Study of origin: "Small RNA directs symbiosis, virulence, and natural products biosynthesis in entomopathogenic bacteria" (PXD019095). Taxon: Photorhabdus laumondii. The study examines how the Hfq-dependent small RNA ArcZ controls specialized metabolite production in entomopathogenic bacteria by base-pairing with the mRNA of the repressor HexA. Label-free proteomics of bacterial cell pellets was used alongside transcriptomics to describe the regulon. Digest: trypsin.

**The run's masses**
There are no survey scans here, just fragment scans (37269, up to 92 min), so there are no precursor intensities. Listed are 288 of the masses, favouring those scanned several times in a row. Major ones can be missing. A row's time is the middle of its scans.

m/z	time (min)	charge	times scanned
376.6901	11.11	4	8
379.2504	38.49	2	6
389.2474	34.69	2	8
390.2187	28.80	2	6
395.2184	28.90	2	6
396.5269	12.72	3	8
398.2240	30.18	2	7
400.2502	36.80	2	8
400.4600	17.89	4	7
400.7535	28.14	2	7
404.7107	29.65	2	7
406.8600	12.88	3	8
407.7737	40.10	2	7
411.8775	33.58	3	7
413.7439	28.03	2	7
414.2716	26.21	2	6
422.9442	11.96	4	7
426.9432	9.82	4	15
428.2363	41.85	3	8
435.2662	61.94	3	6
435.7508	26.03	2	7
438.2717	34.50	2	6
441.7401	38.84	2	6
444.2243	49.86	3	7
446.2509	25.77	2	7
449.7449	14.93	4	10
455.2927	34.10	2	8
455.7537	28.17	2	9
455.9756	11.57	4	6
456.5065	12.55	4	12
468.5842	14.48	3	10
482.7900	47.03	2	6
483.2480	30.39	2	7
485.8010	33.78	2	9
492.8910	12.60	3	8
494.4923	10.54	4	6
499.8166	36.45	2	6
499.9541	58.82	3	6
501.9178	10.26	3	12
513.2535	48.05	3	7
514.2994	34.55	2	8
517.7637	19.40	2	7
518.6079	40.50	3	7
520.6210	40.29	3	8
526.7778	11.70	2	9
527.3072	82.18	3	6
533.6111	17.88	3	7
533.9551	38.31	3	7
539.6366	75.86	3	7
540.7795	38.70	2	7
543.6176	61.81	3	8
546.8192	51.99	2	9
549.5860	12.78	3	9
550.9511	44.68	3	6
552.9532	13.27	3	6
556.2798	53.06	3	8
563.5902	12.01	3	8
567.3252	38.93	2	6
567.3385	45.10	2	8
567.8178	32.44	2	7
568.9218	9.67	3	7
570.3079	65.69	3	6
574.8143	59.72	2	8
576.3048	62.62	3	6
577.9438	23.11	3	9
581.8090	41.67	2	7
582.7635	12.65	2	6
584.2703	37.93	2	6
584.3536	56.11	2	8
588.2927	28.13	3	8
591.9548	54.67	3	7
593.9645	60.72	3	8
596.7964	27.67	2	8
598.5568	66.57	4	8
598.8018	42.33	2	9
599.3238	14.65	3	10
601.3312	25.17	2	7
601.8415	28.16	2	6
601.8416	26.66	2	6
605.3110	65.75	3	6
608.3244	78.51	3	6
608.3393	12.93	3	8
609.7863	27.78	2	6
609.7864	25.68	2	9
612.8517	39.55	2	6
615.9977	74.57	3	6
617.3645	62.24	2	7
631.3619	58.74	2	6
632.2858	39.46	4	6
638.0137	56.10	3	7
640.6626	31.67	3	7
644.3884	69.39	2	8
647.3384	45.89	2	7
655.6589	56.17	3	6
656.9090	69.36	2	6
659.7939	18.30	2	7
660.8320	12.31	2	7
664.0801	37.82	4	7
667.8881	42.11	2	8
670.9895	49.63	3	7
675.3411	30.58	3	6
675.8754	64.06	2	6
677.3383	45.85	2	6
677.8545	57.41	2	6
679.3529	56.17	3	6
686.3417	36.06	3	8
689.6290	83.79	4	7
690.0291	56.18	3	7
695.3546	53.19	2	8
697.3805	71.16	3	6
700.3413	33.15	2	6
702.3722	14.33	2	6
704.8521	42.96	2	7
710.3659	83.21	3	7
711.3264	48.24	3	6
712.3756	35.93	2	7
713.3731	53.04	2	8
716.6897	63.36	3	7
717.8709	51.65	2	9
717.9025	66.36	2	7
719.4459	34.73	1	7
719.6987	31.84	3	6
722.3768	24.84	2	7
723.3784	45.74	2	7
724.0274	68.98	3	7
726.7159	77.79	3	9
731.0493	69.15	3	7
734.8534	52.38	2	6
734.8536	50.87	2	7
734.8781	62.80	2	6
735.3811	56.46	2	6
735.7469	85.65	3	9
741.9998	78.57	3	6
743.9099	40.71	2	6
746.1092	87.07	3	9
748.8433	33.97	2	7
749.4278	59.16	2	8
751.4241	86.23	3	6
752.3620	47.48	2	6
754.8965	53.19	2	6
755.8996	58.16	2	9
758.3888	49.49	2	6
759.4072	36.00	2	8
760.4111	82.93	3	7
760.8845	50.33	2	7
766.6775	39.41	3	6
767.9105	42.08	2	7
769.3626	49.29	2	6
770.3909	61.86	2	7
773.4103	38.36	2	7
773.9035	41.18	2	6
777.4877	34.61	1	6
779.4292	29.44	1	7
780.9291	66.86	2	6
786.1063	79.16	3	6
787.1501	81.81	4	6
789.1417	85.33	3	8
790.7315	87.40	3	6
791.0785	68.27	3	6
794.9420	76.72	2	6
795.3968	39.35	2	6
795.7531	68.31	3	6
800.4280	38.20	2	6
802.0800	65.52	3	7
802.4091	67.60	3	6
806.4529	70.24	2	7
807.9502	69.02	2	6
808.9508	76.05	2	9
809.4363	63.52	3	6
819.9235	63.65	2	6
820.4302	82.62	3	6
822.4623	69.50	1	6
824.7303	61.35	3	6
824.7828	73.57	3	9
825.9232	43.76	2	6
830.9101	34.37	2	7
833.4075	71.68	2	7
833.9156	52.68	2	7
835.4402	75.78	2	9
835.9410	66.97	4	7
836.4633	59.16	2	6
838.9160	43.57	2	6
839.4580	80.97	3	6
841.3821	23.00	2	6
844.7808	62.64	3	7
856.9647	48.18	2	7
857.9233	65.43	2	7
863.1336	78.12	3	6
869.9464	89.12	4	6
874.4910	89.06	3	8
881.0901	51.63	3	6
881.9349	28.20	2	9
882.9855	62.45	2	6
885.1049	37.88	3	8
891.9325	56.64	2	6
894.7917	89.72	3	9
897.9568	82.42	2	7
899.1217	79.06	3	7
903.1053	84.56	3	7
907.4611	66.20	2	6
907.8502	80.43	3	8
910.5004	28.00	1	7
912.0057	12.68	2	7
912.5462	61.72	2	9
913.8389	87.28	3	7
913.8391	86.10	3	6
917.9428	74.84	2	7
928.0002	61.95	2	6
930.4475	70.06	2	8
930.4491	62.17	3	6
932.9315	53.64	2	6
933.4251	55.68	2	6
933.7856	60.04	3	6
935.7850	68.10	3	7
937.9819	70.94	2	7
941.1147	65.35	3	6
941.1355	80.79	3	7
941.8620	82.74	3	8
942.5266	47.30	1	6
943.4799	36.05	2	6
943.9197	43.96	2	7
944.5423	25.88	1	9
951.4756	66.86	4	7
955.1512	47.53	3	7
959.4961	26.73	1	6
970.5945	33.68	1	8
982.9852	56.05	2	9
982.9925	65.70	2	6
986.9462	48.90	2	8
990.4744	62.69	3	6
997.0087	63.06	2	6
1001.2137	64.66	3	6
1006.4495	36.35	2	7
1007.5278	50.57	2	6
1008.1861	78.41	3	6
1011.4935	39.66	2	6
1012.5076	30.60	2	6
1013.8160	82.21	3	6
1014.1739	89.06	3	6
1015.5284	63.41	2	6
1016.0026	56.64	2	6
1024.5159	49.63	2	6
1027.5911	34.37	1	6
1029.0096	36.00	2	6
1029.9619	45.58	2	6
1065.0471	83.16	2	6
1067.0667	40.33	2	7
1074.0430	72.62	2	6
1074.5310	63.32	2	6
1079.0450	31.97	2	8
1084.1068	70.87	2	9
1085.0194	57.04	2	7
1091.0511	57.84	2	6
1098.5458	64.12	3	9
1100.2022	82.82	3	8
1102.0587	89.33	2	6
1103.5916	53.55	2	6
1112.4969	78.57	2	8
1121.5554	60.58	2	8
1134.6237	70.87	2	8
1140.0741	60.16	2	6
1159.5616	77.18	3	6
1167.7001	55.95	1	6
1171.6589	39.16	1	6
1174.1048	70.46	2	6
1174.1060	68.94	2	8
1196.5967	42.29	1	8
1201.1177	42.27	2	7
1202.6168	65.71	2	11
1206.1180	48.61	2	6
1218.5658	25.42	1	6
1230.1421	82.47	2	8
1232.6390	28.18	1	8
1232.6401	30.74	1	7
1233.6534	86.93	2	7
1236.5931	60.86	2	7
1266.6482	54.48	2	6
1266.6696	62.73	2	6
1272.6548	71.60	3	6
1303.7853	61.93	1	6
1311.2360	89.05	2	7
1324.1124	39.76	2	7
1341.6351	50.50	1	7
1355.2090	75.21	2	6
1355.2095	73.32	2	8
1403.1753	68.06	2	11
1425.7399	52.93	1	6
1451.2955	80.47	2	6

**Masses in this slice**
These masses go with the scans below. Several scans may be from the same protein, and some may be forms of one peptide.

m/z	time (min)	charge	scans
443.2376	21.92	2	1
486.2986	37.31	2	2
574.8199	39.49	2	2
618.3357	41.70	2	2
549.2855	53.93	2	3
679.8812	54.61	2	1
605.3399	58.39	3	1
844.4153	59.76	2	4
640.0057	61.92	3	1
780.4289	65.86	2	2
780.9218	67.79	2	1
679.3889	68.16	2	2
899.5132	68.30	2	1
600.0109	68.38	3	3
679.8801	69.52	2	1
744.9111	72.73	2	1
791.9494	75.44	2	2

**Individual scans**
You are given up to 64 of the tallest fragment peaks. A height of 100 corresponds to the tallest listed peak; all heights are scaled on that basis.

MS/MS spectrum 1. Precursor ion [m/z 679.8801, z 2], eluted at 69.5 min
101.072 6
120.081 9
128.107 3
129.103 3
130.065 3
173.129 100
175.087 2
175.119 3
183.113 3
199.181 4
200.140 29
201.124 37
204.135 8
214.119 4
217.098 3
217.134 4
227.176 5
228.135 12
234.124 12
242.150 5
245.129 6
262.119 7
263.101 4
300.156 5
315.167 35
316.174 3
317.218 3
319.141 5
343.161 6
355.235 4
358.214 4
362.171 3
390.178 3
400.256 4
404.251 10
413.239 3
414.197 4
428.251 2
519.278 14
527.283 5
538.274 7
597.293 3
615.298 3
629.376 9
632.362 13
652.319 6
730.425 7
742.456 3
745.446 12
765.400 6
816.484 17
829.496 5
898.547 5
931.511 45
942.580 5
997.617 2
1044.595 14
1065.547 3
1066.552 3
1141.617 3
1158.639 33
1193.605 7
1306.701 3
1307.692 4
Assignments: 204.135 = y2 | 317.218 = y3 | 404.251 = y4 | 519.278 = y5 | 632.362 = y6 | 745.446 = y7 | 816.484 = y8 | 931.511 = y9 | 1044.595 = y10 | 1158.639 = y11 | 201.124 = b2 | 315.167 = b3 | 428.251 = b4 | 129.103 = y1-H2O | 1141.617 = y11-NH3 | 183.113 = b2-H2O | 597.293 = b6-NH3 | 173.129 = a2 | 400.256 = a4 | 199.181 = int LI-CO | 200.140 = int NI-CO | 214.119 = int VN | 227.176 = int LI | 228.135 = int NI | 300.156 = int IDA | 343.161 = int NID | 413.239 = int IDAL | 414.197 = int NIDA | 316.174 = b3 iso1
Potential peptides: {"TVNIDALIN[+0.9840]SLGK": 0.99}
Protein: Pyocin immunity protein (GPY51_13225, A0A6L9JNY3)

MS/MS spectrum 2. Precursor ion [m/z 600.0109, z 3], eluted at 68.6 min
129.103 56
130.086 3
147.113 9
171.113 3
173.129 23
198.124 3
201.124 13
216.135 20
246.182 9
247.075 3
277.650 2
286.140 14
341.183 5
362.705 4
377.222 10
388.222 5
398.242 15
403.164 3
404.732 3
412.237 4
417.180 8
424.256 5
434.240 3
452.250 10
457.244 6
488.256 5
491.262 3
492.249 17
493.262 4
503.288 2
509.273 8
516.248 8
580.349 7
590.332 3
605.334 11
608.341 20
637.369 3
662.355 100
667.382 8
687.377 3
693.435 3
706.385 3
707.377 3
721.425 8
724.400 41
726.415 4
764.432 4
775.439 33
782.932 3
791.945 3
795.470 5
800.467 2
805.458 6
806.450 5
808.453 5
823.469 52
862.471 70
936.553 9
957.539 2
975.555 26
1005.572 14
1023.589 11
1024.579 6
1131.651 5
Assignments: 147.113 = y1 | 246.182 = y2 | 377.222 = y3 | 492.249 = y4 | 605.334 = y5 | 662.355 = y6 | 775.439 = y7 | 388.222 = y7²⁺ | 862.471 = y8 | 975.555 = y9 | 1131.651 = y11 | 791.945 = y16²⁺ | 216.135 = b2 | 457.244 = b5 | 277.650 = b6²⁺ | 667.382 = b7 | 724.400 = b8 | 362.705 = b8²⁺ | 823.469 = b9 | 412.237 = b9²⁺ | 936.553 = b10 | 1023.589 = b11 | 129.103 = y1-H2O | 130.086 = y1-NH3 | 957.539 = y9-H2O | 198.124 = b2-H2O | 706.385 = b8-H2O | 707.377 = b8-NH3 | 805.458 = b9-H2O | 1005.572 = b11-H2O | 503.288 = b11-H2O²⁺ | 795.470 = a9 | 171.113 = int LG | 173.129 = int LS-CO | 201.124 = int LS | 247.075 = int DM | 286.140 = int GID | 417.180 = int GIDM | 452.250 = int PSGPL | 509.273 = int PSGPLG | 806.450 = b9-H2O iso1 | 1024.579 = b11 iso1
Potential peptides: {"SKPSGPLGVLSIGIDMVK": 0.99}
Protein: Pyocin immunity protein (GPY51_13225, A0A6L9JNY3)

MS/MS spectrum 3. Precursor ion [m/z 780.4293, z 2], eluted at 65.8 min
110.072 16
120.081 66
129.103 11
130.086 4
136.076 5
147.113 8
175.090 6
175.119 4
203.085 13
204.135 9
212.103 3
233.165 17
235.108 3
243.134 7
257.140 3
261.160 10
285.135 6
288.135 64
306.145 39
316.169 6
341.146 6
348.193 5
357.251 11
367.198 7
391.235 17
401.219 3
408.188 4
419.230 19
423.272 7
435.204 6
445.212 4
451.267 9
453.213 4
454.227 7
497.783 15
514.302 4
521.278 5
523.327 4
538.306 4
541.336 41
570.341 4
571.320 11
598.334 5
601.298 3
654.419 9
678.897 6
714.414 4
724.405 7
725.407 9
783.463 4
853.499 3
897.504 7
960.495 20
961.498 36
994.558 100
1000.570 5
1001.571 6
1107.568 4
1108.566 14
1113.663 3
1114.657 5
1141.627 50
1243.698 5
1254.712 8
Assignments: 147.113 = y1 | 357.251 = y3 | 541.336 = y5 | 654.419 = y6 | 783.463 = y7 | 897.504 = y8 | 994.558 = y9 | 497.783 = y9²⁺ | 1141.627 = y10 | 571.320 = y10²⁺ | 1254.712 = y11 | 306.145 = b3 | 419.230 = b4 | 129.103 = y1-H2O | 130.086 = y1-NH3 | 523.327 = y5-H2O | 288.135 = b3-H2O | 401.219 = b4-H2O | 391.235 = a4 | 212.103 = int PN | 233.165 = int FI-CO | 235.108 = int SF | 243.134 = int EL | 261.160 = int FI | 341.146 = int PNE | 348.193 = int SFI | 454.227 = int PNEL | 120.081 = imm(F)
Potential peptides: {"ASFIFPNELPSPLK": 0.99}
Protein: Pyocin immunity protein (GPY51_13225, A0A6L9JNY3)

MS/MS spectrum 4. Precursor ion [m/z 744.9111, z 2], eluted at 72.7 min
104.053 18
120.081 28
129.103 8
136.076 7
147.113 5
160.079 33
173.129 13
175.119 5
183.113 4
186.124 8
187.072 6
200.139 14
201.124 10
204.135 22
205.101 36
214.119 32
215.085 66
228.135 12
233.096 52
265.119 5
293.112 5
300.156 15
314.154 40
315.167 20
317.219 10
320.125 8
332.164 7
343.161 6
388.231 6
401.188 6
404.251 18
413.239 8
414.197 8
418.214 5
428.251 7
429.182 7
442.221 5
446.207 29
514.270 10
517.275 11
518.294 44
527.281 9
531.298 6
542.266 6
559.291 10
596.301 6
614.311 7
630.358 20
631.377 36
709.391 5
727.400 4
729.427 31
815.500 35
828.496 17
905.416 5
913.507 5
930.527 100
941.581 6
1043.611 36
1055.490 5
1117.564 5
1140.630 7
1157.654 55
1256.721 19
Compared with scan 1, this peptide measures about 130.06 Da heavier. Shared peaks include that scan's y2, y3 and y4.
Assignments: 147.113 = y1 | 204.135 = y2 | 317.219 = y3 | 404.251 = y4 | 518.294 = y5 | 631.377 = y6 | 815.500 = y8 | 930.527 = y9 | 1043.611 = y10 | 1157.654 = y11 | 1256.721 = y12 | 233.096 = b2 | 332.164 = b3 | 446.207 = b4 | 559.291 = b5 | 129.103 = y1-H2O | 186.124 = y2-H2O | 913.507 = y9-NH3 | 1140.630 = y11-NH3 | 215.085 = b2-H2O | 314.154 = b3-H2O | 429.182 = b4-NH3 | 542.266 = b5-NH3 | 205.101 = a2 | 418.214 = a4 | 531.298 = a5 | 173.129 = int TV-CO | 183.113 = int TV-H2O | 187.072 = int DA | 200.139 = int NI-CO | 201.124 = int TV | 214.119 = int VN | 228.135 = int NI | 300.156 = int IDA | 315.167 = int TVN | 343.161 = int NID | 413.239 = int IDAL | 414.197 = int NIDA | 428.251 = int TVNI | 104.053 = imm(M)
Potential peptides: {"MTVNIDALINSLGK": 0.99}
Protein: Pyocin immunity protein (GPY51_13225, A0A6L9JNY3)

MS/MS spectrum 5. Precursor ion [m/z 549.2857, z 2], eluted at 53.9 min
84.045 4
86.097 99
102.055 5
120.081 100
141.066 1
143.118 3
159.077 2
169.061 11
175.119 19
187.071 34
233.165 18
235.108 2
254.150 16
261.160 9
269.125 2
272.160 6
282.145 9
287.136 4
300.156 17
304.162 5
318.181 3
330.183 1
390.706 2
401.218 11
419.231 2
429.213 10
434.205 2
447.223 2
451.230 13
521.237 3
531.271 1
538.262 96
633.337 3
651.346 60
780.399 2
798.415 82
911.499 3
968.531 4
Assignments: 175.119 = y1 | 304.162 = y2 | 451.230 = y3 | 538.262 = y4 | 651.346 = y5 | 798.415 = y6 | 911.499 = y7 | 187.071 = b2 | 300.156 = b3 | 447.223 = b4 | 287.136 = y2-NH3 | 434.205 = y3-NH3 | 521.237 = y4-NH3 | 633.337 = y5-H2O | 780.399 = y6-H2O | 390.706 = y6-H2O²⁺ | 169.061 = b2-H2O | 282.145 = b3-H2O | 429.213 = b4-H2O | 102.055 = a1 | 159.077 = a2 | 272.160 = a3 | 419.231 = a4 | 233.165 = int IF-CO | 235.108 = int SF | 261.160 = int IF | 318.181 = int GIF | 84.045 = imm(E-H2O) | 86.097 = imm(L/I) | 120.081 = imm(F)
Potential peptides: {"EGIFLSFER": 0.99}
Protein: Pyocin immunity protein (GPY51_13225, A0A6L9JNY3)

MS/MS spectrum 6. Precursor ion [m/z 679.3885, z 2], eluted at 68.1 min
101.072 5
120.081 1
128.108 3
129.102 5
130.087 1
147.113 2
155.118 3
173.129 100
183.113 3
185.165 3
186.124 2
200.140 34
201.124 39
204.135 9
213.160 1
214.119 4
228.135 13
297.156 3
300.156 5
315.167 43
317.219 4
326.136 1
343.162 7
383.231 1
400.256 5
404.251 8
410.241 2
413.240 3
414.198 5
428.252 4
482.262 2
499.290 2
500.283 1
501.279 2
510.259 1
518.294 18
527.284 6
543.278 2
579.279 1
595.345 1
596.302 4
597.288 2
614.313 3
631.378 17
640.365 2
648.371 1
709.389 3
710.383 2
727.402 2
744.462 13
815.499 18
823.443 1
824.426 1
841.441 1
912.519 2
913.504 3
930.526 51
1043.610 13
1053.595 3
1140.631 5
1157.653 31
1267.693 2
Compared with scan 1, this peptide measures about 0.98 Da lighter. The peaks in common include scan 1's b2, b3, b4, y2, y3 and y4. Shifted by that mass: scan 1's y5 to 518.294, y6 to 631.378, y7 to 744.462, y8 to 815.499, y9 to 930.526.
Assignments: 147.113 = y1 | 204.135 = y2 | 317.219 = y3 | 404.251 = y4 | 518.294 = y5 | 631.378 = y6 | 744.462 = y7 | 815.499 = y8 | 930.526 = y9 | 1043.610 = y10 | 1157.653 = y11 | 201.124 = b2 | 315.167 = b3 | 428.252 = b4 | 543.278 = b5 | 614.313 = b6 | 727.402 = b7 | 129.102 = y1-H2O | 130.087 = y1-NH3 | 186.124 = y2-H2O | 500.283 = y5-H2O | 912.519 = y9-H2O | 913.504 = y9-NH3 | 1140.631 = y11-NH3 | 183.113 = b2-H2O | 297.156 = b3-H2O | 410.241 = b4-H2O | 596.302 = b6-H2O | 597.288 = b6-NH3 | 709.389 = b7-H2O | 173.129 = a2 | 400.256 = a4 | 200.140 = int NI-CO | 214.119 = int VN | 228.135 = int NI | 300.156 = int IDA | 343.162 = int NID | 413.240 = int IDAL | 414.198 = int NIDA | 710.383 = b7-H2O iso1
Potential peptides: {"TVNIDALINSLGK": 0.99}
Protein: Pyocin immunity protein (GPY51_13225, A0A6L9JNY3)

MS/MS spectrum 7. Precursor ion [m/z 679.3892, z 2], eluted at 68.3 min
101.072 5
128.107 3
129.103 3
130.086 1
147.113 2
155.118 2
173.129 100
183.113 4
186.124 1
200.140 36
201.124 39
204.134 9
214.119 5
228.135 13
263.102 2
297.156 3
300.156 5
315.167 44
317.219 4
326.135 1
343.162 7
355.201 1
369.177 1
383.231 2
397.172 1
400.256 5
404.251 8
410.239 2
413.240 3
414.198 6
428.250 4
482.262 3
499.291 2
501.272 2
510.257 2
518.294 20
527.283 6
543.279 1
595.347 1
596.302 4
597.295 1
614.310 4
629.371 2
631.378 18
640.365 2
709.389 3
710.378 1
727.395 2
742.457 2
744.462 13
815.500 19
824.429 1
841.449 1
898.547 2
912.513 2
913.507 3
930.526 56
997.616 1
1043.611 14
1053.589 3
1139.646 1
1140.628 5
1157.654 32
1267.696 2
Same precursor as scan 6 and at about the same time. Recurring here: scan 6's y4, y5, y6, y7, y8, y9, y10 and y11.
Assignments: 147.113 = y1 | 204.134 = y2 | 317.219 = y3 | 404.251 = y4 | 518.294 = y5 | 631.378 = y6 | 744.462 = y7 | 815.500 = y8 | 930.526 = y9 | 1043.611 = y10 | 1157.654 = y11 | 201.124 = b2 | 315.167 = b3 | 428.250 = b4 | 543.279 = b5 | 614.310 = b6 | 727.395 = b7 | 129.103 = y1-H2O | 130.086 = y1-NH3 | 186.124 = y2-H2O | 501.272 = y5-NH3 | 912.513 = y9-H2O | 913.507 = y9-NH3 | 1139.646 = y11-H2O | 1140.628 = y11-NH3 | 183.113 = b2-H2O | 297.156 = b3-H2O | 410.239 = b4-H2O | 596.302 = b6-H2O | 709.389 = b7-H2O | 710.378 = b7-NH3 | 173.129 = a2 | 400.256 = a4 | 200.140 = int NI-CO | 214.119 = int VN | 228.135 = int NI | 300.156 = int IDA | 343.162 = int NID | 413.240 = int IDAL | 414.198 = int NIDA | 597.295 = b6-H2O iso1
Potential peptides: {"TVNIDALINSLGK": 0.99}
Protein: Pyocin immunity protein (GPY51_13225, A0A6L9JNY3)
Probable second peptide in the scan: DFVVGVLGAGVLGR/2 at m/z 679.89, with 263.102 = b2 | 629.371 = y7 | 742.457 = y8 | 898.547 = y10 | 997.616 = y11

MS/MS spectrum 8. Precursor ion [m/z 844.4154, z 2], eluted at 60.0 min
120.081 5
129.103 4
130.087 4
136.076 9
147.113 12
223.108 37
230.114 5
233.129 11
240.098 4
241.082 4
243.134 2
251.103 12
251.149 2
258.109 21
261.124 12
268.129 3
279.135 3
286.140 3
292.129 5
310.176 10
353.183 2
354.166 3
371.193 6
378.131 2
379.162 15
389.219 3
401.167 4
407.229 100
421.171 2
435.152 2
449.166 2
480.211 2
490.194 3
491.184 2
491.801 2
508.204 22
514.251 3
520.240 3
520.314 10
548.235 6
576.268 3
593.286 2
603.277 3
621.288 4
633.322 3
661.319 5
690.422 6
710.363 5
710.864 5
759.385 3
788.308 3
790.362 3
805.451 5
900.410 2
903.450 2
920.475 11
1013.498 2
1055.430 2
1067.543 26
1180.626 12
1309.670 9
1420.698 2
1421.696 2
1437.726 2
Assignments: 147.113 = y1 | 310.176 = y2 | 407.229 = y3 | 520.314 = y4 | 690.422 = y6 | 805.451 = y7 | 920.475 = y8 | 1067.543 = y9 | 1180.626 = y10 | 1309.670 = y11 | 1437.726 = y12 | 251.103 = b2 | 379.162 = b3 | 508.204 = b4 | 621.288 = b5 | 1055.430 = b9 | 129.103 = y1-H2O | 130.087 = y1-NH3 | 389.219 = y3-H2O | 903.450 = y8-NH3 | 1420.698 = y12-NH3 | 710.363 = y12-H2O²⁺ | 490.194 = b4-H2O | 603.277 = b5-H2O | 223.108 = a2 | 480.211 = a4 | 593.286 = a5 | 230.114 = int QE-CO | 233.129 = int PY-CO | 240.098 = int QE-H2O | 243.134 = int EI | 258.109 = int QE | 261.124 = int PY | 286.140 = int DGL | 292.129 = int YQ | 353.183 = int QEI-H2O | 371.193 = int QEI | 378.131 = int FDD | 401.167 = int DDGL | 421.171 = int YQE | 435.152 = int FDDG | 120.081 = imm(F) | 136.076 = imm(Y) | 710.864 = y12-H2O²⁺ iso1 | 1421.696 = y12-NH3 iso1
Potential peptides: {"SYQEIFDDGLIPYK": 0.99}
Protein: Pyocin immunity protein (GPY51_13225, A0A6L9JNY3)

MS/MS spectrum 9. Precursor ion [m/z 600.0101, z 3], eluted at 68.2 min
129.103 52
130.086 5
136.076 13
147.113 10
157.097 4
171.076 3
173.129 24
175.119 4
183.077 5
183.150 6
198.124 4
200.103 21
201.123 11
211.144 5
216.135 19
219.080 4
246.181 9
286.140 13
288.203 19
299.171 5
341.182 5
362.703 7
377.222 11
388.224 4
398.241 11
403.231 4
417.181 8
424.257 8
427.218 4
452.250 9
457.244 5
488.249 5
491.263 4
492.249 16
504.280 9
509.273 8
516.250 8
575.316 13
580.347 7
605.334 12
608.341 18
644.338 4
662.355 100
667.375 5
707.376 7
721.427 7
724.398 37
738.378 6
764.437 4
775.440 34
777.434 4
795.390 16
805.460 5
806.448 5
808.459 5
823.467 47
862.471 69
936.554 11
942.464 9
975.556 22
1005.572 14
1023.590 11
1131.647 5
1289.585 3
The same precursor as scan 2 and at about the same time. Shared peaks include that scan's y4, y5, y6, y7, y7²⁺, y8, y9 and y11.
Assignments: 147.113 = y1 | 246.181 = y2 | 377.222 = y3 | 492.249 = y4 | 605.334 = y5 | 662.355 = y6 | 775.440 = y7 | 388.224 = y7²⁺ | 862.471 = y8 | 975.556 = y9 | 1131.647 = y11 | 216.135 = b2 | 157.097 = b3²⁺ | 457.244 = b5 | 667.375 = b7 | 724.398 = b8 | 362.703 = b8²⁺ | 823.467 = b9 | 936.554 = b10 | 1023.590 = b11 | 129.103 = y1-H2O | 130.086 = y1-NH3 | 644.338 = y6-H2O | 198.124 = b2-H2O | 707.376 = b8-NH3 | 805.460 = b9-H2O | 806.448 = b9-NH3 | 403.231 = b9-H2O²⁺ | 1005.572 = b11-H2O | 173.129 = int LS-CO | 183.150 = int PL-CO | 201.123 = int LS | 211.144 = int PL | 286.140 = int GID | 417.181 = int GIDM | 452.250 = int PSGPL | 509.273 = int PSGPLG
Potential peptides: {"SKPSGPLGVLSIGIDMVK": 0.99}
Protein: Pyocin immunity protein (GPY51_13225, A0A6L9JNY3)
Probable second peptide in the scan: AQVPLSEMFGYATDLR/3 at m/z 599.97, with 175.119 = y1 | 200.103 = b2 | 288.203 = y2 | 299.171 = b3 | 504.280 = y4 | 575.316 = y5 | 738.378 = y6 | 795.390 = y7 | 942.464 = y8 | 1289.585 = y11

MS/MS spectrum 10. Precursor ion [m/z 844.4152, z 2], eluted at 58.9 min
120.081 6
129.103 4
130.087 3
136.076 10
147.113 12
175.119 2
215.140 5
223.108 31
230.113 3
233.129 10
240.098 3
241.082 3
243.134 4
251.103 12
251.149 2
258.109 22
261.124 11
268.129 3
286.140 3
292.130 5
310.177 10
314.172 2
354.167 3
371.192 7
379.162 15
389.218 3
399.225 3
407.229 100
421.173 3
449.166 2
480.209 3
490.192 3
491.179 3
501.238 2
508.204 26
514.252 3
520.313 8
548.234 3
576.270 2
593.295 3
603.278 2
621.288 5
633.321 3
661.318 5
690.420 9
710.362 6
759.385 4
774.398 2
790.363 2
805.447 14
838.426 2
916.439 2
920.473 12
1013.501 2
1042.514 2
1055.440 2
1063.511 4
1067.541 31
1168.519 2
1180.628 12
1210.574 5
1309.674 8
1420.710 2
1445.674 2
The same precursor as scan 8. The peaks in common include scan 8's y3, y4, y6, y7, y8, y9, y10 and y11.
Assignments: 147.113 = y1 | 310.177 = y2 | 407.229 = y3 | 520.313 = y4 | 690.420 = y6 | 805.447 = y7 | 920.473 = y8 | 1067.541 = y9 | 1180.628 = y10 | 1309.674 = y11 | 251.103 = b2 | 379.162 = b3 | 508.204 = b4 | 621.288 = b5 | 1055.440 = b9 | 1168.519 = b10 | 129.103 = y1-H2O | 130.087 = y1-NH3 | 389.218 = y3-H2O | 1420.710 = y12-NH3 | 710.362 = y12-H2O²⁺ | 490.192 = b4-H2O | 491.179 = b4-NH3 | 603.278 = b5-H2O | 223.108 = a2 | 480.209 = a4 | 593.295 = a5 | 215.140 = int EI-CO | 230.113 = int QE-CO | 233.129 = int PY-CO | 240.098 = int QE-H2O | 243.134 = int EI | 258.109 = int QE | 261.124 = int PY | 286.140 = int DGL | 292.130 = int YQ | 371.192 = int QEI | 399.225 = int DGLI | 421.173 = int YQE | 120.081 = imm(F) | 136.076 = imm(Y)
Potential peptides: {"SYQEIFDDGLIPYK": 0.99}
Protein: Pyocin immunity protein (GPY51_13225, A0A6L9JNY3)

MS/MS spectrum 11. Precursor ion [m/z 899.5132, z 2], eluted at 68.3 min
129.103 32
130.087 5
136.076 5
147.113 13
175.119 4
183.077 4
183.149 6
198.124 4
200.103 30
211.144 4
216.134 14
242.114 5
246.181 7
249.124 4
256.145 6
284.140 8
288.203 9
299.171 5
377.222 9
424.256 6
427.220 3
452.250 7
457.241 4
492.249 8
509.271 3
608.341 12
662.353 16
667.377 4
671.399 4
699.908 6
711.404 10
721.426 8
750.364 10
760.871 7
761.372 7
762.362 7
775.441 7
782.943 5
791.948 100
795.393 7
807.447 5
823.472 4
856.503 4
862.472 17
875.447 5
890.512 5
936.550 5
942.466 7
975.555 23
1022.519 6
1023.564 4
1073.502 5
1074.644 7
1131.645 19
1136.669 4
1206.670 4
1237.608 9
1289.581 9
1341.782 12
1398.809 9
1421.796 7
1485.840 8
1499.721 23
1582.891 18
Same neutral mass as scan 2, at another charge and at about the same time. The peaks in common include that scan's y3, y4, y6, y7, y8, y9, y11 and y16²⁺.
Assignments: 147.113 = y1 | 246.181 = y2 | 377.222 = y3 | 492.249 = y4 | 662.353 = y6 | 775.441 = y7 | 862.472 = y8 | 975.555 = y9 | 1131.645 = y11 | 1341.782 = y13 | 671.399 = y13²⁺ | 1398.809 = y14 | 699.908 = y14²⁺ | 1485.840 = y15 | 1582.891 = y16 | 791.948 = y16²⁺ | 216.134 = b2 | 457.241 = b5 | 667.377 = b7 | 823.472 = b9 | 936.550 = b10 | 1136.669 = b12 | 1421.796 = b15 | 711.404 = b15²⁺ | 129.103 = y1-H2O | 130.087 = y1-NH3 | 782.943 = y16-H2O²⁺ | 198.124 = b2-H2O | 890.512 = p-H2O²⁺ | 183.149 = int PL-CO | 211.144 = int PL | 242.114 = int PSG | 452.250 = int PSGPL | 509.271 = int PSGPLG
Potential peptides: {"SKPSGPLGVLSIGIDMVK": 0.99}
Protein: Pyocin immunity protein (GPY51_13225, A0A6L9JNY3)
Probable second peptide in the scan: AQVPLSEMFGYATDLR/2 at m/z 899.45, with 175.119 = y1 | 200.103 = b2 | 288.203 = y2 | 299.171 = b3 | 795.393 = y7 | 942.466 = y8 | 1073.502 = y9 | 1289.581 = y11 | 1499.721 = y13

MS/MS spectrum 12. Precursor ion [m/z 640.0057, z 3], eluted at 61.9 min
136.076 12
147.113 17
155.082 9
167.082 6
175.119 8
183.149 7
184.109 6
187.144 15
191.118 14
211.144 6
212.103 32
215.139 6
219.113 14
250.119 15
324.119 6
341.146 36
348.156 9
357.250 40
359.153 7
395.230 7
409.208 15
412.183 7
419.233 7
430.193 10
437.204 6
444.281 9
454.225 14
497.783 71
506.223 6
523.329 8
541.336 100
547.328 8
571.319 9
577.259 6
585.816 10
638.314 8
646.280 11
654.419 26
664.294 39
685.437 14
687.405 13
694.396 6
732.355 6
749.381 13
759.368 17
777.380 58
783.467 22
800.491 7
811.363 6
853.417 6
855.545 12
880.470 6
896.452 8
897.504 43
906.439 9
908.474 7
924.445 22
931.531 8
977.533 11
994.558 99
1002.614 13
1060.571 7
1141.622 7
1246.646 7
Against scan 3, this peptide measures about 358.15 Da heavier. Shared peaks include that scan's y5, y6, y7, y8, y9, y9²⁺, y10 and y10²⁺. Moved by the same mass: scan 3's b3 to 664.294 (b6 here), b4 to 777.380 (b7 here).
Assignments: 147.113 = y1 | 357.250 = y3 | 444.281 = y4 | 541.336 = y5 | 654.419 = y6 | 783.467 = y7 | 897.504 = y8 | 994.558 = y9 | 497.783 = y9²⁺ | 1141.622 = y10 | 571.319 = y10²⁺ | 359.153 = b3 | 430.193 = b4 | 664.294 = b6 | 777.380 = b7 | 924.445 = b8 | 523.329 = y5-H2O | 880.470 = y8-NH3 | 977.533 = y9-NH3 | 341.146 = b3-H2O | 412.183 = b4-H2O | 646.280 = b6-H2O | 759.368 = b7-H2O | 906.439 = b8-H2O | 749.381 = a7 | 896.452 = a8 | 183.149 = int LP-CO | 184.109 = int PN-CO | 211.144 = int LP | 212.103 = int PN | 395.230 = int LPSP | 419.233 = int ASFI | 454.225 = int PNEL | 638.314 = int PNELPS
Potential peptides: {"DDKASFIFPNELPSPLK": 0.99}
Protein: Pyocin immunity protein (GPY51_13225, A0A6L9JNY3)

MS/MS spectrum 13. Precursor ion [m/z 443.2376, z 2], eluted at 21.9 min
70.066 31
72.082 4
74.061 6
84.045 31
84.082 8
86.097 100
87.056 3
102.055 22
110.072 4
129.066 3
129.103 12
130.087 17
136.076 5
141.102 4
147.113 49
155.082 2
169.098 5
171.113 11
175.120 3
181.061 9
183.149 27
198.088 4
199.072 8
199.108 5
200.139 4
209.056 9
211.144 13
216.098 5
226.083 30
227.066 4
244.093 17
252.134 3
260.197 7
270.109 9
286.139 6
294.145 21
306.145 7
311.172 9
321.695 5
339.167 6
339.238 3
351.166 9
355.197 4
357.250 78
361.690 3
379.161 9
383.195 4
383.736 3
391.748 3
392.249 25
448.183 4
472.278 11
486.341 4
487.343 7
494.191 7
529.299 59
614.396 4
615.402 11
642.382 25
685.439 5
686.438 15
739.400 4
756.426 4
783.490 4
Assignments: 147.113 = y1 | 260.197 = y2 | 357.250 = y3 | 472.278 = y4 | 529.299 = y5 | 642.382 = y6 | 321.695 = y6²⁺ | 756.426 = y7 | 244.093 = b2 | 129.103 = y1-H2O | 130.087 = y1-NH3 | 339.238 = y3-H2O | 739.400 = y7-NH3 | 226.083 = b2-H2O | 227.066 = b2-NH3 | 339.167 = b3-H2O | 102.055 = a1 | 216.098 = a2 | 171.113 = int LG | 183.149 = int PI-CO | 211.144 = int PI | 270.109 = int GDP | 286.139 = int LGD | 383.195 = int LGDP | 70.066 = imm(P) | 84.045 = imm(E-H2O) | 84.082 = imm(K-NH3) | 86.097 = imm(L/I) | 87.056 = imm(N)
Potential peptides: {"ENLGDPIK": 0.99}
Protein: Pyocin immunity protein (GPY51_13225, A0A6L9JNY3)

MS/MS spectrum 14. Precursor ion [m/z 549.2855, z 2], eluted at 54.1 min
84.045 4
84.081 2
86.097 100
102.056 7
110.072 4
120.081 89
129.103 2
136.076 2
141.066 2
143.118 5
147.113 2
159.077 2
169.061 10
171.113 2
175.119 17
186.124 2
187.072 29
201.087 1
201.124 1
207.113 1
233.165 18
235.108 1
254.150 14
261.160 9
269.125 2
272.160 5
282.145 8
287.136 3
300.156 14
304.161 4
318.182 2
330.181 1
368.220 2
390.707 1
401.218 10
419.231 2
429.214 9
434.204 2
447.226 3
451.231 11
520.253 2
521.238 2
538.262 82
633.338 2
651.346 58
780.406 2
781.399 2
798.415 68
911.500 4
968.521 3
Same precursor as scan 5 and at about the same time. The peaks in common include scan 5's b4, y1, y2, y3, y4, y5, y6 and y7.
Assignments: 175.119 = y1 | 304.161 = y2 | 451.231 = y3 | 538.262 = y4 | 651.346 = y5 | 798.415 = y6 | 911.500 = y7 | 968.521 = y8 | 187.072 = b2 | 300.156 = b3 | 447.226 = b4 | 287.136 = y2-NH3 | 434.204 = y3-NH3 | 520.253 = y4-H2O | 521.238 = y4-NH3 | 633.338 = y5-H2O | 780.406 = y6-H2O | 390.707 = y6-H2O²⁺ | 169.061 = b2-H2O | 282.145 = b3-H2O | 429.214 = b4-H2O | 102.056 = a1 | 159.077 = a2 | 272.160 = a3 | 419.231 = a4 | 143.118 = int GI-CO | 171.113 = int GI | 201.124 = int LS | 207.113 = int SF-CO | 233.165 = int IF-CO | 235.108 = int SF | 261.160 = int IF | 318.182 = int GIF | 84.045 = imm(E-H2O) | 86.097 = imm(L/I) | 120.081 = imm(F)
Potential peptides: {"EGIFLSFER": 0.99}
Protein: Pyocin immunity protein (GPY51_13225, A0A6L9JNY3)

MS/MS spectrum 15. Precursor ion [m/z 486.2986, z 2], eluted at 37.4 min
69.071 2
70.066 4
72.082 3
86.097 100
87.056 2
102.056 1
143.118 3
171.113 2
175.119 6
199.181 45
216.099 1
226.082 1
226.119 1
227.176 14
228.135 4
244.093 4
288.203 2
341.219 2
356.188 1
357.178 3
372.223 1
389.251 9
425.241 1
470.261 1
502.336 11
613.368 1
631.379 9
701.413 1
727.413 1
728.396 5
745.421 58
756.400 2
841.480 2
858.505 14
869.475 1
Assignments: 175.119 = y1 | 288.203 = y2 | 389.251 = y3 | 502.336 = y4 | 631.379 = y5 | 745.421 = y6 | 858.505 = y7 | 227.176 = b2 | 341.219 = b3 | 470.261 = b4 | 372.223 = y3-NH3 | 613.368 = y5-H2O | 727.413 = y6-H2O | 728.396 = y6-NH3 | 841.480 = y7-NH3 | 199.181 = a2 | 216.099 = int NE-CO | 226.082 = int NE-H2O | 228.135 = int LN | 244.093 = int NE | 357.178 = int LNE | 86.097 = imm(L/I) | 87.056 = imm(N) | 102.056 = imm(E)
Potential peptides: {"ILNEITLR": 0.99}
Protein: Pyocin immunity protein (GPY51_13225, A0A6L9JNY3)

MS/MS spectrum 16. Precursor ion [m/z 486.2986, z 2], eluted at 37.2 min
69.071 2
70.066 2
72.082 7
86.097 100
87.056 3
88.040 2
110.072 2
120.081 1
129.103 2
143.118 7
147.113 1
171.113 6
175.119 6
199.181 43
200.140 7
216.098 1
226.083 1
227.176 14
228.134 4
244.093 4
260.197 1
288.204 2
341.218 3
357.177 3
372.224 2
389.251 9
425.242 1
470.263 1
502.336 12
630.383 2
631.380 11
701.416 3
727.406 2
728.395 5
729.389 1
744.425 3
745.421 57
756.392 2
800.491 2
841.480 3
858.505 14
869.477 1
Same precursor as scan 15 and at about the same time. Shared peaks include that scan's b4, y1, y2, y3, y4, y5, y6 and y7.
Assignments: 175.119 = y1 | 288.204 = y2 | 389.251 = y3 | 502.336 = y4 | 631.380 = y5 | 745.421 = y6 | 858.505 = y7 | 227.176 = b2 | 341.218 = b3 | 470.263 = b4 | 372.224 = y3-NH3 | 727.406 = y6-H2O | 728.395 = y6-NH3 | 841.480 = y7-NH3 | 199.181 = a2 | 200.140 = int LN-CO | 216.098 = int NE-CO | 226.083 = int NE-H2O | 228.134 = int LN | 244.093 = int NE | 357.177 = int LNE | 86.097 = imm(L/I) | 87.056 = imm(N) | 729.389 = y6-NH3 iso1
Potential peptides: {"ILNEITLR": 0.99}
Protein: Pyocin immunity protein (GPY51_13225, A0A6L9JNY3)

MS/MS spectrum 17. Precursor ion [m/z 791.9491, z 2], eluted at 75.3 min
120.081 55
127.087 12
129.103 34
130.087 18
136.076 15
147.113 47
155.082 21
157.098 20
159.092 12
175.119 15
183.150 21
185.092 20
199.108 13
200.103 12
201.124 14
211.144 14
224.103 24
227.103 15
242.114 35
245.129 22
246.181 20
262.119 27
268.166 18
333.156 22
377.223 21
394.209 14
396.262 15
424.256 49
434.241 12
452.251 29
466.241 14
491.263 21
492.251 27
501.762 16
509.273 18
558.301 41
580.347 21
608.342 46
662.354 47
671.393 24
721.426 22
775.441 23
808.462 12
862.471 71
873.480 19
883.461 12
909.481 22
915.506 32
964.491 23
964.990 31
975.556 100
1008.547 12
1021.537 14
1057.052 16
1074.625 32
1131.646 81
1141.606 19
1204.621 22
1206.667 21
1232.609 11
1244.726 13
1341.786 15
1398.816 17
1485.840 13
Against scan 9, the neutral mass is about 215.12 Da lighter. Recurring here: that scan's y2, y3, y4, y6, y7, y8, y9 and y11. Moved by the same mass: that scan's b5 to 242.114 (b3 here), b7 to 452.251 (b5 here), b8 to 509.273 (b6 here), b9 to 608.342 (b7 here), b10 to 721.426 (b8 here).
Assignments: 147.113 = y1 | 246.181 = y2 | 377.223 = y3 | 492.251 = y4 | 662.354 = y6 | 775.441 = y7 | 862.471 = y8 | 975.556 = y9 | 1074.625 = y10 | 1131.646 = y11 | 1244.726 = y12 | 1341.786 = y13 | 671.393 = y13²⁺ | 1398.816 = y14 | 1485.840 = y15 | 185.092 = b2 | 242.114 = b3 | 452.251 = b5 | 509.273 = b6 | 608.342 = b7 | 721.426 = b8 | 808.462 = b9 | 1206.667 = b13 | 129.103 = y1-H2O | 130.087 = y1-NH3 | 224.103 = b3-H2O | 434.241 = b5-H2O | 491.263 = b6-H2O | 157.098 = a2 | 424.256 = a5 | 580.347 = a7 | 127.087 = int GP-CO | 155.082 = int GP | 183.150 = int PL-CO | 201.124 = int LS | 211.144 = int PL | 268.166 = int GPL
Potential peptides: {"PSGPLGVLSIGIDMVK": 0.99}
Protein: Pyocin immunity protein (GPY51_13225, A0A6L9JNY3)

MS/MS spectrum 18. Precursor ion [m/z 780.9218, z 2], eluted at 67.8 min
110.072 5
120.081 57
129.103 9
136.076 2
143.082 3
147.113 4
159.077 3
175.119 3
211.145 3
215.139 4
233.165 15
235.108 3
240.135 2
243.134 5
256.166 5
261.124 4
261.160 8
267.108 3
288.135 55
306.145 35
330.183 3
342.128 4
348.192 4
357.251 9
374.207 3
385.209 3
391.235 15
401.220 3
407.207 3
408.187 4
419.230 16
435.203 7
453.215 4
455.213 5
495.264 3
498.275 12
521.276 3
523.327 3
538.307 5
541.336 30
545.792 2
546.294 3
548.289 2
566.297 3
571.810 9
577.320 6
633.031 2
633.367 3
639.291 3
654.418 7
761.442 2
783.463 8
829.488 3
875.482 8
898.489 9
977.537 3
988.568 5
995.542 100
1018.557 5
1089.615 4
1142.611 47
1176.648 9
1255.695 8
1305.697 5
Against scan 3, the neutral mass is about 0.98 Da heavier. Recurring here: that scan's b3, b4, y1, y3, y5, y6 and y7. Shifted by that mass, divided by the ion's charge: scan 3's y8 to 898.489, y9 to 995.542, y9²⁺ to 498.275, y10 to 1142.611, y10²⁺ to 571.810.
Assignments: 147.113 = y1 | 357.251 = y3 | 541.336 = y5 | 654.418 = y6 | 783.463 = y7 | 898.489 = y8 | 995.542 = y9 | 498.275 = y9²⁺ | 1142.611 = y10 | 571.810 = y10²⁺ | 1255.695 = y11 | 159.077 = b2 | 306.145 = b3 | 419.230 = b4 | 566.297 = b5 | 129.103 = y1-H2O | 523.327 = y5-H2O | 977.537 = y9-H2O | 288.135 = b3-H2O | 401.220 = b4-H2O | 548.289 = b5-H2O | 391.235 = a4 | 538.307 = a5 | 211.145 = int LP | 215.139 = int EL-CO | 233.165 = int FI-CO | 235.108 = int SF | 243.134 = int EL | 261.160 = int FI | 330.183 = int SFI-H2O | 342.128 = int PN[+0.9840]E | 348.192 = int SFI | 455.213 = int PN[+0.9840]EL | 495.264 = int SFIF | 639.291 = int PN[+0.9840]ELPS | 120.081 = imm(F)
Potential peptides: {"ASFIFPN[+0.9840]ELPSPLK": 0.99}
Protein: Pyocin immunity protein (GPY51_13225, A0A6L9JNY3)

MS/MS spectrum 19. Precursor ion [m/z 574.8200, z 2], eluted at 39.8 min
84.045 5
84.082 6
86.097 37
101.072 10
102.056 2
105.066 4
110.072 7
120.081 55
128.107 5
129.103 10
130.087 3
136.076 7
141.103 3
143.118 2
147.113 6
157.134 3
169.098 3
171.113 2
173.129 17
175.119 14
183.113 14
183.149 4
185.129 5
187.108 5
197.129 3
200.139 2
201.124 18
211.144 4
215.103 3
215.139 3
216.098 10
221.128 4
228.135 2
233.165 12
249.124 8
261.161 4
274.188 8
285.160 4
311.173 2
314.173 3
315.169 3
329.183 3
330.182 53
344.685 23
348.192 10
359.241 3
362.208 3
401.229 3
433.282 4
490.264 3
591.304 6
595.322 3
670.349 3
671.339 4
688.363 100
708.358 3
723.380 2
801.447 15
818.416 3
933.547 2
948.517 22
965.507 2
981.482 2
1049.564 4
Assignments: 175.119 = y1 | 274.188 = y2 | 490.264 = y4 | 591.304 = y5 | 688.363 = y6 | 344.685 = y6²⁺ | 801.447 = y7 | 401.229 = y7²⁺ | 948.517 = y8 | 1049.564 = y9 | 201.124 = b2 | 348.192 = b3 | 670.349 = y6-H2O | 671.339 = y6-NH3 | 183.113 = b2-H2O | 330.182 = b3-H2O | 173.129 = a2 | 183.149 = int LP-CO | 211.144 = int LP | 221.128 = int TF-CO | 233.165 = int FL-CO | 249.124 = int TF | 261.161 = int FL | 362.208 = int TFL | 84.045 = imm(E-H2O) | 86.097 = imm(L/I) | 102.056 = imm(E) | 120.081 = imm(F)
Potential peptides: {"VTFLPTSEVR": 0.99}
Protein: Pyocin immunity protein (GPY51_13225, A0A6L9JNY3)

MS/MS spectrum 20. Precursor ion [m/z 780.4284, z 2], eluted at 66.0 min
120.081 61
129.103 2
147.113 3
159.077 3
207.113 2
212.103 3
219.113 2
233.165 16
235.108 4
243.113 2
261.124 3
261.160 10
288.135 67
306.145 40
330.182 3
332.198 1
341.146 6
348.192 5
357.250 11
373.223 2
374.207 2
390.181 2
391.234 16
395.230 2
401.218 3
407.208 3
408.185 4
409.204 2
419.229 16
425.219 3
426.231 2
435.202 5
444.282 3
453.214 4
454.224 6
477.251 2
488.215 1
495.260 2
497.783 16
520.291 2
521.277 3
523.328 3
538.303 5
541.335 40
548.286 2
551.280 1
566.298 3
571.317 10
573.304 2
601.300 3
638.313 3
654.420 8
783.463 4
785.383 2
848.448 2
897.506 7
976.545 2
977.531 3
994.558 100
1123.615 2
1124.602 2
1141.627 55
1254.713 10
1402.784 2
Same precursor as scan 3 and at about the same time. Shared peaks include that scan's y6, y7, y8, y9, y9²⁺, y10, y10²⁺ and y11.
Assignments: 147.113 = y1 | 357.250 = y3 | 444.282 = y4 | 541.335 = y5 | 654.420 = y6 | 783.463 = y7 | 897.506 = y8 | 994.558 = y9 | 497.783 = y9²⁺ | 1141.627 = y10 | 571.317 = y10²⁺ | 1254.713 = y11 | 159.077 = b2 | 306.145 = b3 | 419.229 = b4 | 566.298 = b5 | 129.103 = y1-H2O | 523.328 = y5-H2O | 976.545 = y9-H2O | 977.531 = y9-NH3 | 1123.615 = y10-H2O | 1124.602 = y10-NH3 | 288.135 = b3-H2O | 401.218 = b4-H2O | 548.286 = b5-H2O | 391.234 = a4 | 538.303 = a5 | 207.113 = int SF-CO | 212.103 = int PN | 233.165 = int FI-CO | 235.108 = int SF | 261.160 = int FI | 330.182 = int SFI-H2O | 341.146 = int PNE | 348.192 = int SFI | 395.230 = int LPSP | 454.224 = int PNEL | 488.215 = int FPNE | 495.260 = int SFIF | 551.280 = int PNELP | 638.313 = int PNELPS | 120.081 = imm(F)
Potential peptides: {"ASFIFPNELPSPLK": 0.99}
Protein: Pyocin immunity protein (GPY51_13225, A0A6L9JNY3)

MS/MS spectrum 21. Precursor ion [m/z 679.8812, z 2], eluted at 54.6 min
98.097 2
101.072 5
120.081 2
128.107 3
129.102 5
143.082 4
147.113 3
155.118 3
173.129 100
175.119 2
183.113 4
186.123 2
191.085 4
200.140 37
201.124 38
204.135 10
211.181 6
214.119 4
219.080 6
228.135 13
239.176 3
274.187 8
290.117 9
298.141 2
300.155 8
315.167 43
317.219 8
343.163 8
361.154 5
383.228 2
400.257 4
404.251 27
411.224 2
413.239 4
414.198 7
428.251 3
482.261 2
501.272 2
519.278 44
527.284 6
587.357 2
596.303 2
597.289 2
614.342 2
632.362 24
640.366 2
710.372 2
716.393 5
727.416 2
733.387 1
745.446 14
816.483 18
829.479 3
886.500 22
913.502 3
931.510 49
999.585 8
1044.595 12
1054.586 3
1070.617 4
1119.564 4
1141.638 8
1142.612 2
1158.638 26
Same precursor as scan 1, but 15 min earlier. Recurring here: that scan's y4, y5, y6, y7, y8, y9, y10 and y11.
Assignments: 147.113 = y1 | 204.135 = y2 | 317.219 = y3 | 404.251 = y4 | 519.278 = y5 | 632.362 = y6 | 745.446 = y7 | 816.483 = y8 | 931.510 = y9 | 1044.595 = y10 | 1158.638 = y11 | 201.124 = b2 | 315.167 = b3 | 428.251 = b4 | 129.102 = y1-H2O | 186.123 = y2-H2O | 501.272 = y5-H2O | 913.502 = y9-H2O | 183.113 = b2-H2O | 298.141 = b3-NH3 | 411.224 = b4-NH3 | 596.303 = b6-H2O | 597.289 = b6-NH3 | 710.372 = b7-NH3 | 173.129 = a2 | 400.257 = a4 | 200.140 = int NI-CO | 214.119 = int VN | 228.135 = int NI | 300.155 = int IDA | 343.163 = int NID | 413.239 = int IDAL | 414.198 = int NIDA
Potential peptides: {"TVNIDALIN[+0.9840]SLGK": 0.99}
Protein: Pyocin immunity protein (GPY51_13225, A0A6L9JNY3)

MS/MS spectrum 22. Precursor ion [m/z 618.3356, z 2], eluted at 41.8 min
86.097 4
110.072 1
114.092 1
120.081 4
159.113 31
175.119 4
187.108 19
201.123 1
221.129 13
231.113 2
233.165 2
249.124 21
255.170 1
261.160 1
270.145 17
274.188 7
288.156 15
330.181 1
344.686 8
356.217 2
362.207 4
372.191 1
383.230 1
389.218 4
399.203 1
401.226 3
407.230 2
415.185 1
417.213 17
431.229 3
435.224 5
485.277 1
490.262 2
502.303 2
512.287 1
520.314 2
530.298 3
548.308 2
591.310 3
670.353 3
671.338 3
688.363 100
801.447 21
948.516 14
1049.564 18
Relative to scan 19, the neutral mass is about 87.03 Da heavier. Shared peaks include that scan's y4, y5, y6, y6²⁺, y7, y7²⁺, y8 and y9. Moved by the same mass: that scan's b2 to 288.156 (b3 here), b3 to 435.224 (b4 here).
Assignments: 175.119 = y1 | 274.188 = y2 | 490.262 = y4 | 591.310 = y5 | 688.363 = y6 | 344.686 = y6²⁺ | 801.447 = y7 | 401.226 = y7²⁺ | 948.516 = y8 | 1049.564 = y9 | 187.108 = b2 | 288.156 = b3 | 435.224 = b4 | 548.308 = b5 | 670.353 = y6-H2O | 671.338 = y6-NH3 | 270.145 = b3-H2O | 417.213 = b4-H2O | 530.298 = b5-H2O | 159.113 = a2 | 407.230 = a4 | 520.314 = a5 | 201.123 = int VT | 221.129 = int TF-CO | 231.113 = int TF-H2O | 233.165 = int FL-CO | 249.124 = int TF | 261.160 = int FL | 362.207 = int TFL | 415.185 = int PTSE | 86.097 = imm(L/I) | 120.081 = imm(F)
Potential peptides: {"SVTFLPTSEVR": 0.99}
Protein: Pyocin immunity protein (GPY51_13225, A0A6L9JNY3)

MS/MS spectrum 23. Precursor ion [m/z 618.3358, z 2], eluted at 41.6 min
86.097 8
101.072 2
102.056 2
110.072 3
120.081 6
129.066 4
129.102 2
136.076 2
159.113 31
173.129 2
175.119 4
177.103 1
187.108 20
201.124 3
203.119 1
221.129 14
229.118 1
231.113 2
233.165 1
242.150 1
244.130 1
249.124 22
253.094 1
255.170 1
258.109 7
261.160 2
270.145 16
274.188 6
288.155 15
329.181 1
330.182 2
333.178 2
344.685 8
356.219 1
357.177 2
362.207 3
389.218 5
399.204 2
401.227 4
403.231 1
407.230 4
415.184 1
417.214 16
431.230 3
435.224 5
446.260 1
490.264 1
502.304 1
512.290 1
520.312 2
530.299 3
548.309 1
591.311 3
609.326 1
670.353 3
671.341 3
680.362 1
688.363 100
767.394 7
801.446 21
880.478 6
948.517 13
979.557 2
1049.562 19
Same precursor as scan 22 and at about the same time. Shared peaks include that scan's y4, y5, y6, y6²⁺, y7, y7²⁺, y8 and y9.
Assignments: 175.119 = y1 | 274.188 = y2 | 403.231 = y3 | 490.264 = y4 | 591.311 = y5 | 688.363 = y6 | 344.685 = y6²⁺ | 801.446 = y7 | 401.227 = y7²⁺ | 948.517 = y8 | 1049.562 = y9 | 187.108 = b2 | 288.155 = b3 | 435.224 = b4 | 548.309 = b5 | 670.353 = y6-H2O | 671.341 = y6-NH3 | 270.145 = b3-H2O | 417.214 = b4-H2O | 530.299 = b5-H2O | 159.113 = a2 | 407.230 = a4 | 520.312 = a5 | 609.326 = p-H2O²⁺ | 173.129 = int VT-CO | 201.124 = int VT | 221.129 = int TF-CO | 229.118 = int EV | 231.113 = int TF-H2O | 233.165 = int FL-CO | 249.124 = int TF | 261.160 = int FL | 362.207 = int TFL | 415.184 = int PTSE | 86.097 = imm(L/I) | 102.056 = imm(E) | 120.081 = imm(F)
Potential peptides: {"SVTFLPTSEVR": 0.99}
Protein: Pyocin immunity protein (GPY51_13225, A0A6L9JNY3)
Probable second peptide in the scan: GAEVISAYLGEK/2 at m/z 618.83, with 129.066 = b2 | 258.109 = b3 | 333.178 = y3 | 357.177 = b4 | 446.260 = y4 | 680.362 = y6 | 767.394 = y7 | 880.478 = y8 | 979.557 = y9

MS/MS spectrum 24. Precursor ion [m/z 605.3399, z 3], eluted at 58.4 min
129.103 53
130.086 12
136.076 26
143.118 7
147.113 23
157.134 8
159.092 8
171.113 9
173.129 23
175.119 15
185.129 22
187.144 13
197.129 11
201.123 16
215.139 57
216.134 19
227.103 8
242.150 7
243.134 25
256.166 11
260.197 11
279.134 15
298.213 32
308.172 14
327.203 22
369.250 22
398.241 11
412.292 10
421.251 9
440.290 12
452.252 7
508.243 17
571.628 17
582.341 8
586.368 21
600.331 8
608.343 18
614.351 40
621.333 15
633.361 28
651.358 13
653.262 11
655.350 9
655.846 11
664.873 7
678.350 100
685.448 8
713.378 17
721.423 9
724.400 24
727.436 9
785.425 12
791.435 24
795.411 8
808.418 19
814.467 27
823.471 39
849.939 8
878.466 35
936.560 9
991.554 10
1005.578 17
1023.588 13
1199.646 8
Compared with scan 11, this peptide measures about 15.99 Da heavier. The peaks in common include that scan's b2, b9, b10 and y1. Shifted by that mass: that scan's y4 to 508.243, y6 to 678.350, y7 to 791.435, y8 to 878.466, y9 to 991.554.
Assignments: 147.113 = y1 | 508.243 = y4 | 621.333 = y5 | 678.350 = y6 | 791.435 = y7 | 878.466 = y8 | 991.554 = y9 | 216.134 = b2 | 724.400 = b8 | 823.471 = b9 | 936.560 = b10 | 1023.588 = b11 | 129.103 = y1-H2O | 130.086 = y1-NH3 | 614.351 = y6-CH4SO | 727.436 = y7-CH4SO | 814.467 = y8-CH4SO | 1005.578 = b11-H2O | 452.252 = int PSGPL
Potential peptides: {"SKPSGPLGVLSIGIDM[+15.9949]VK": 0.99}
Protein: Pyocin immunity protein (GPY51_13225, A0A6L9JNY3)

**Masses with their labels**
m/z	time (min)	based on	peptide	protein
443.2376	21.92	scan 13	ENLGDPIK	Pyocin immunity protein (A0A6L9JNY3)
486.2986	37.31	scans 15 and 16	ILNEITLR	Pyocin immunity protein (A0A6L9JNY3)
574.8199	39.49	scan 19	VTFLPTSEVR	Pyocin immunity protein (A0A6L9JNY3)
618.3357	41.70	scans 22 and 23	SVTFLPTSEVR	Pyocin immunity protein (A0A6L9JNY3)
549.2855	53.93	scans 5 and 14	EGIFLSFER	Pyocin immunity protein (A0A6L9JNY3)
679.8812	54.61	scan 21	TVNIDALIN[+0.9840]SLGK	Pyocin immunity protein (A0A6L9JNY3)
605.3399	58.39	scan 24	SKPSGPLGVLSIGIDM[+15.9949]VK	Pyocin immunity protein (A0A6L9JNY3)
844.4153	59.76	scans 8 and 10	SYQEIFDDGLIPYK	Pyocin immunity protein (A0A6L9JNY3)
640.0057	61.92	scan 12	DDKASFIFPNELPSPLK	Pyocin immunity protein (A0A6L9JNY3)
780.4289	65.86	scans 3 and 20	ASFIFPNELPSPLK	Pyocin immunity protein (A0A6L9JNY3)
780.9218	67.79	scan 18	ASFIFPN[+0.9840]ELPSPLK	Pyocin immunity protein (A0A6L9JNY3)
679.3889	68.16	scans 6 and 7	TVNIDALINSLGK	Pyocin immunity protein (A0A6L9JNY3)
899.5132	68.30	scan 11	SKPSGPLGVLSIGIDMVK	Pyocin immunity protein (A0A6L9JNY3)
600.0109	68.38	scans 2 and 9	SKPSGPLGVLSIGIDMVK	Pyocin immunity protein (A0A6L9JNY3)
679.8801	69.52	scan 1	TVNIDALIN[+0.9840]SLGK	Pyocin immunity protein (A0A6L9JNY3)
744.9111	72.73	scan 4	MTVNIDALINSLGK	Pyocin immunity protein (A0A6L9JNY3)
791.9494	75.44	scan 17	PSGPLGVLSIGIDMVK	Pyocin immunity protein (A0A6L9JNY3)

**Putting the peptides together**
- Scans 1, 2, 3, 4, 5, 6, 7, 8, 9, 10, 11, 12, 13, 14, 15, 16, 17, 18, 19, 20, 21, 22, 23 and 24: 12 peptides of Pyocin immunity protein (GPY51_13225, A0A6L9JNY3). These scans cover residues 1-55, 59-66, 70-86, 96-103 and 141-151 of its 152 residues.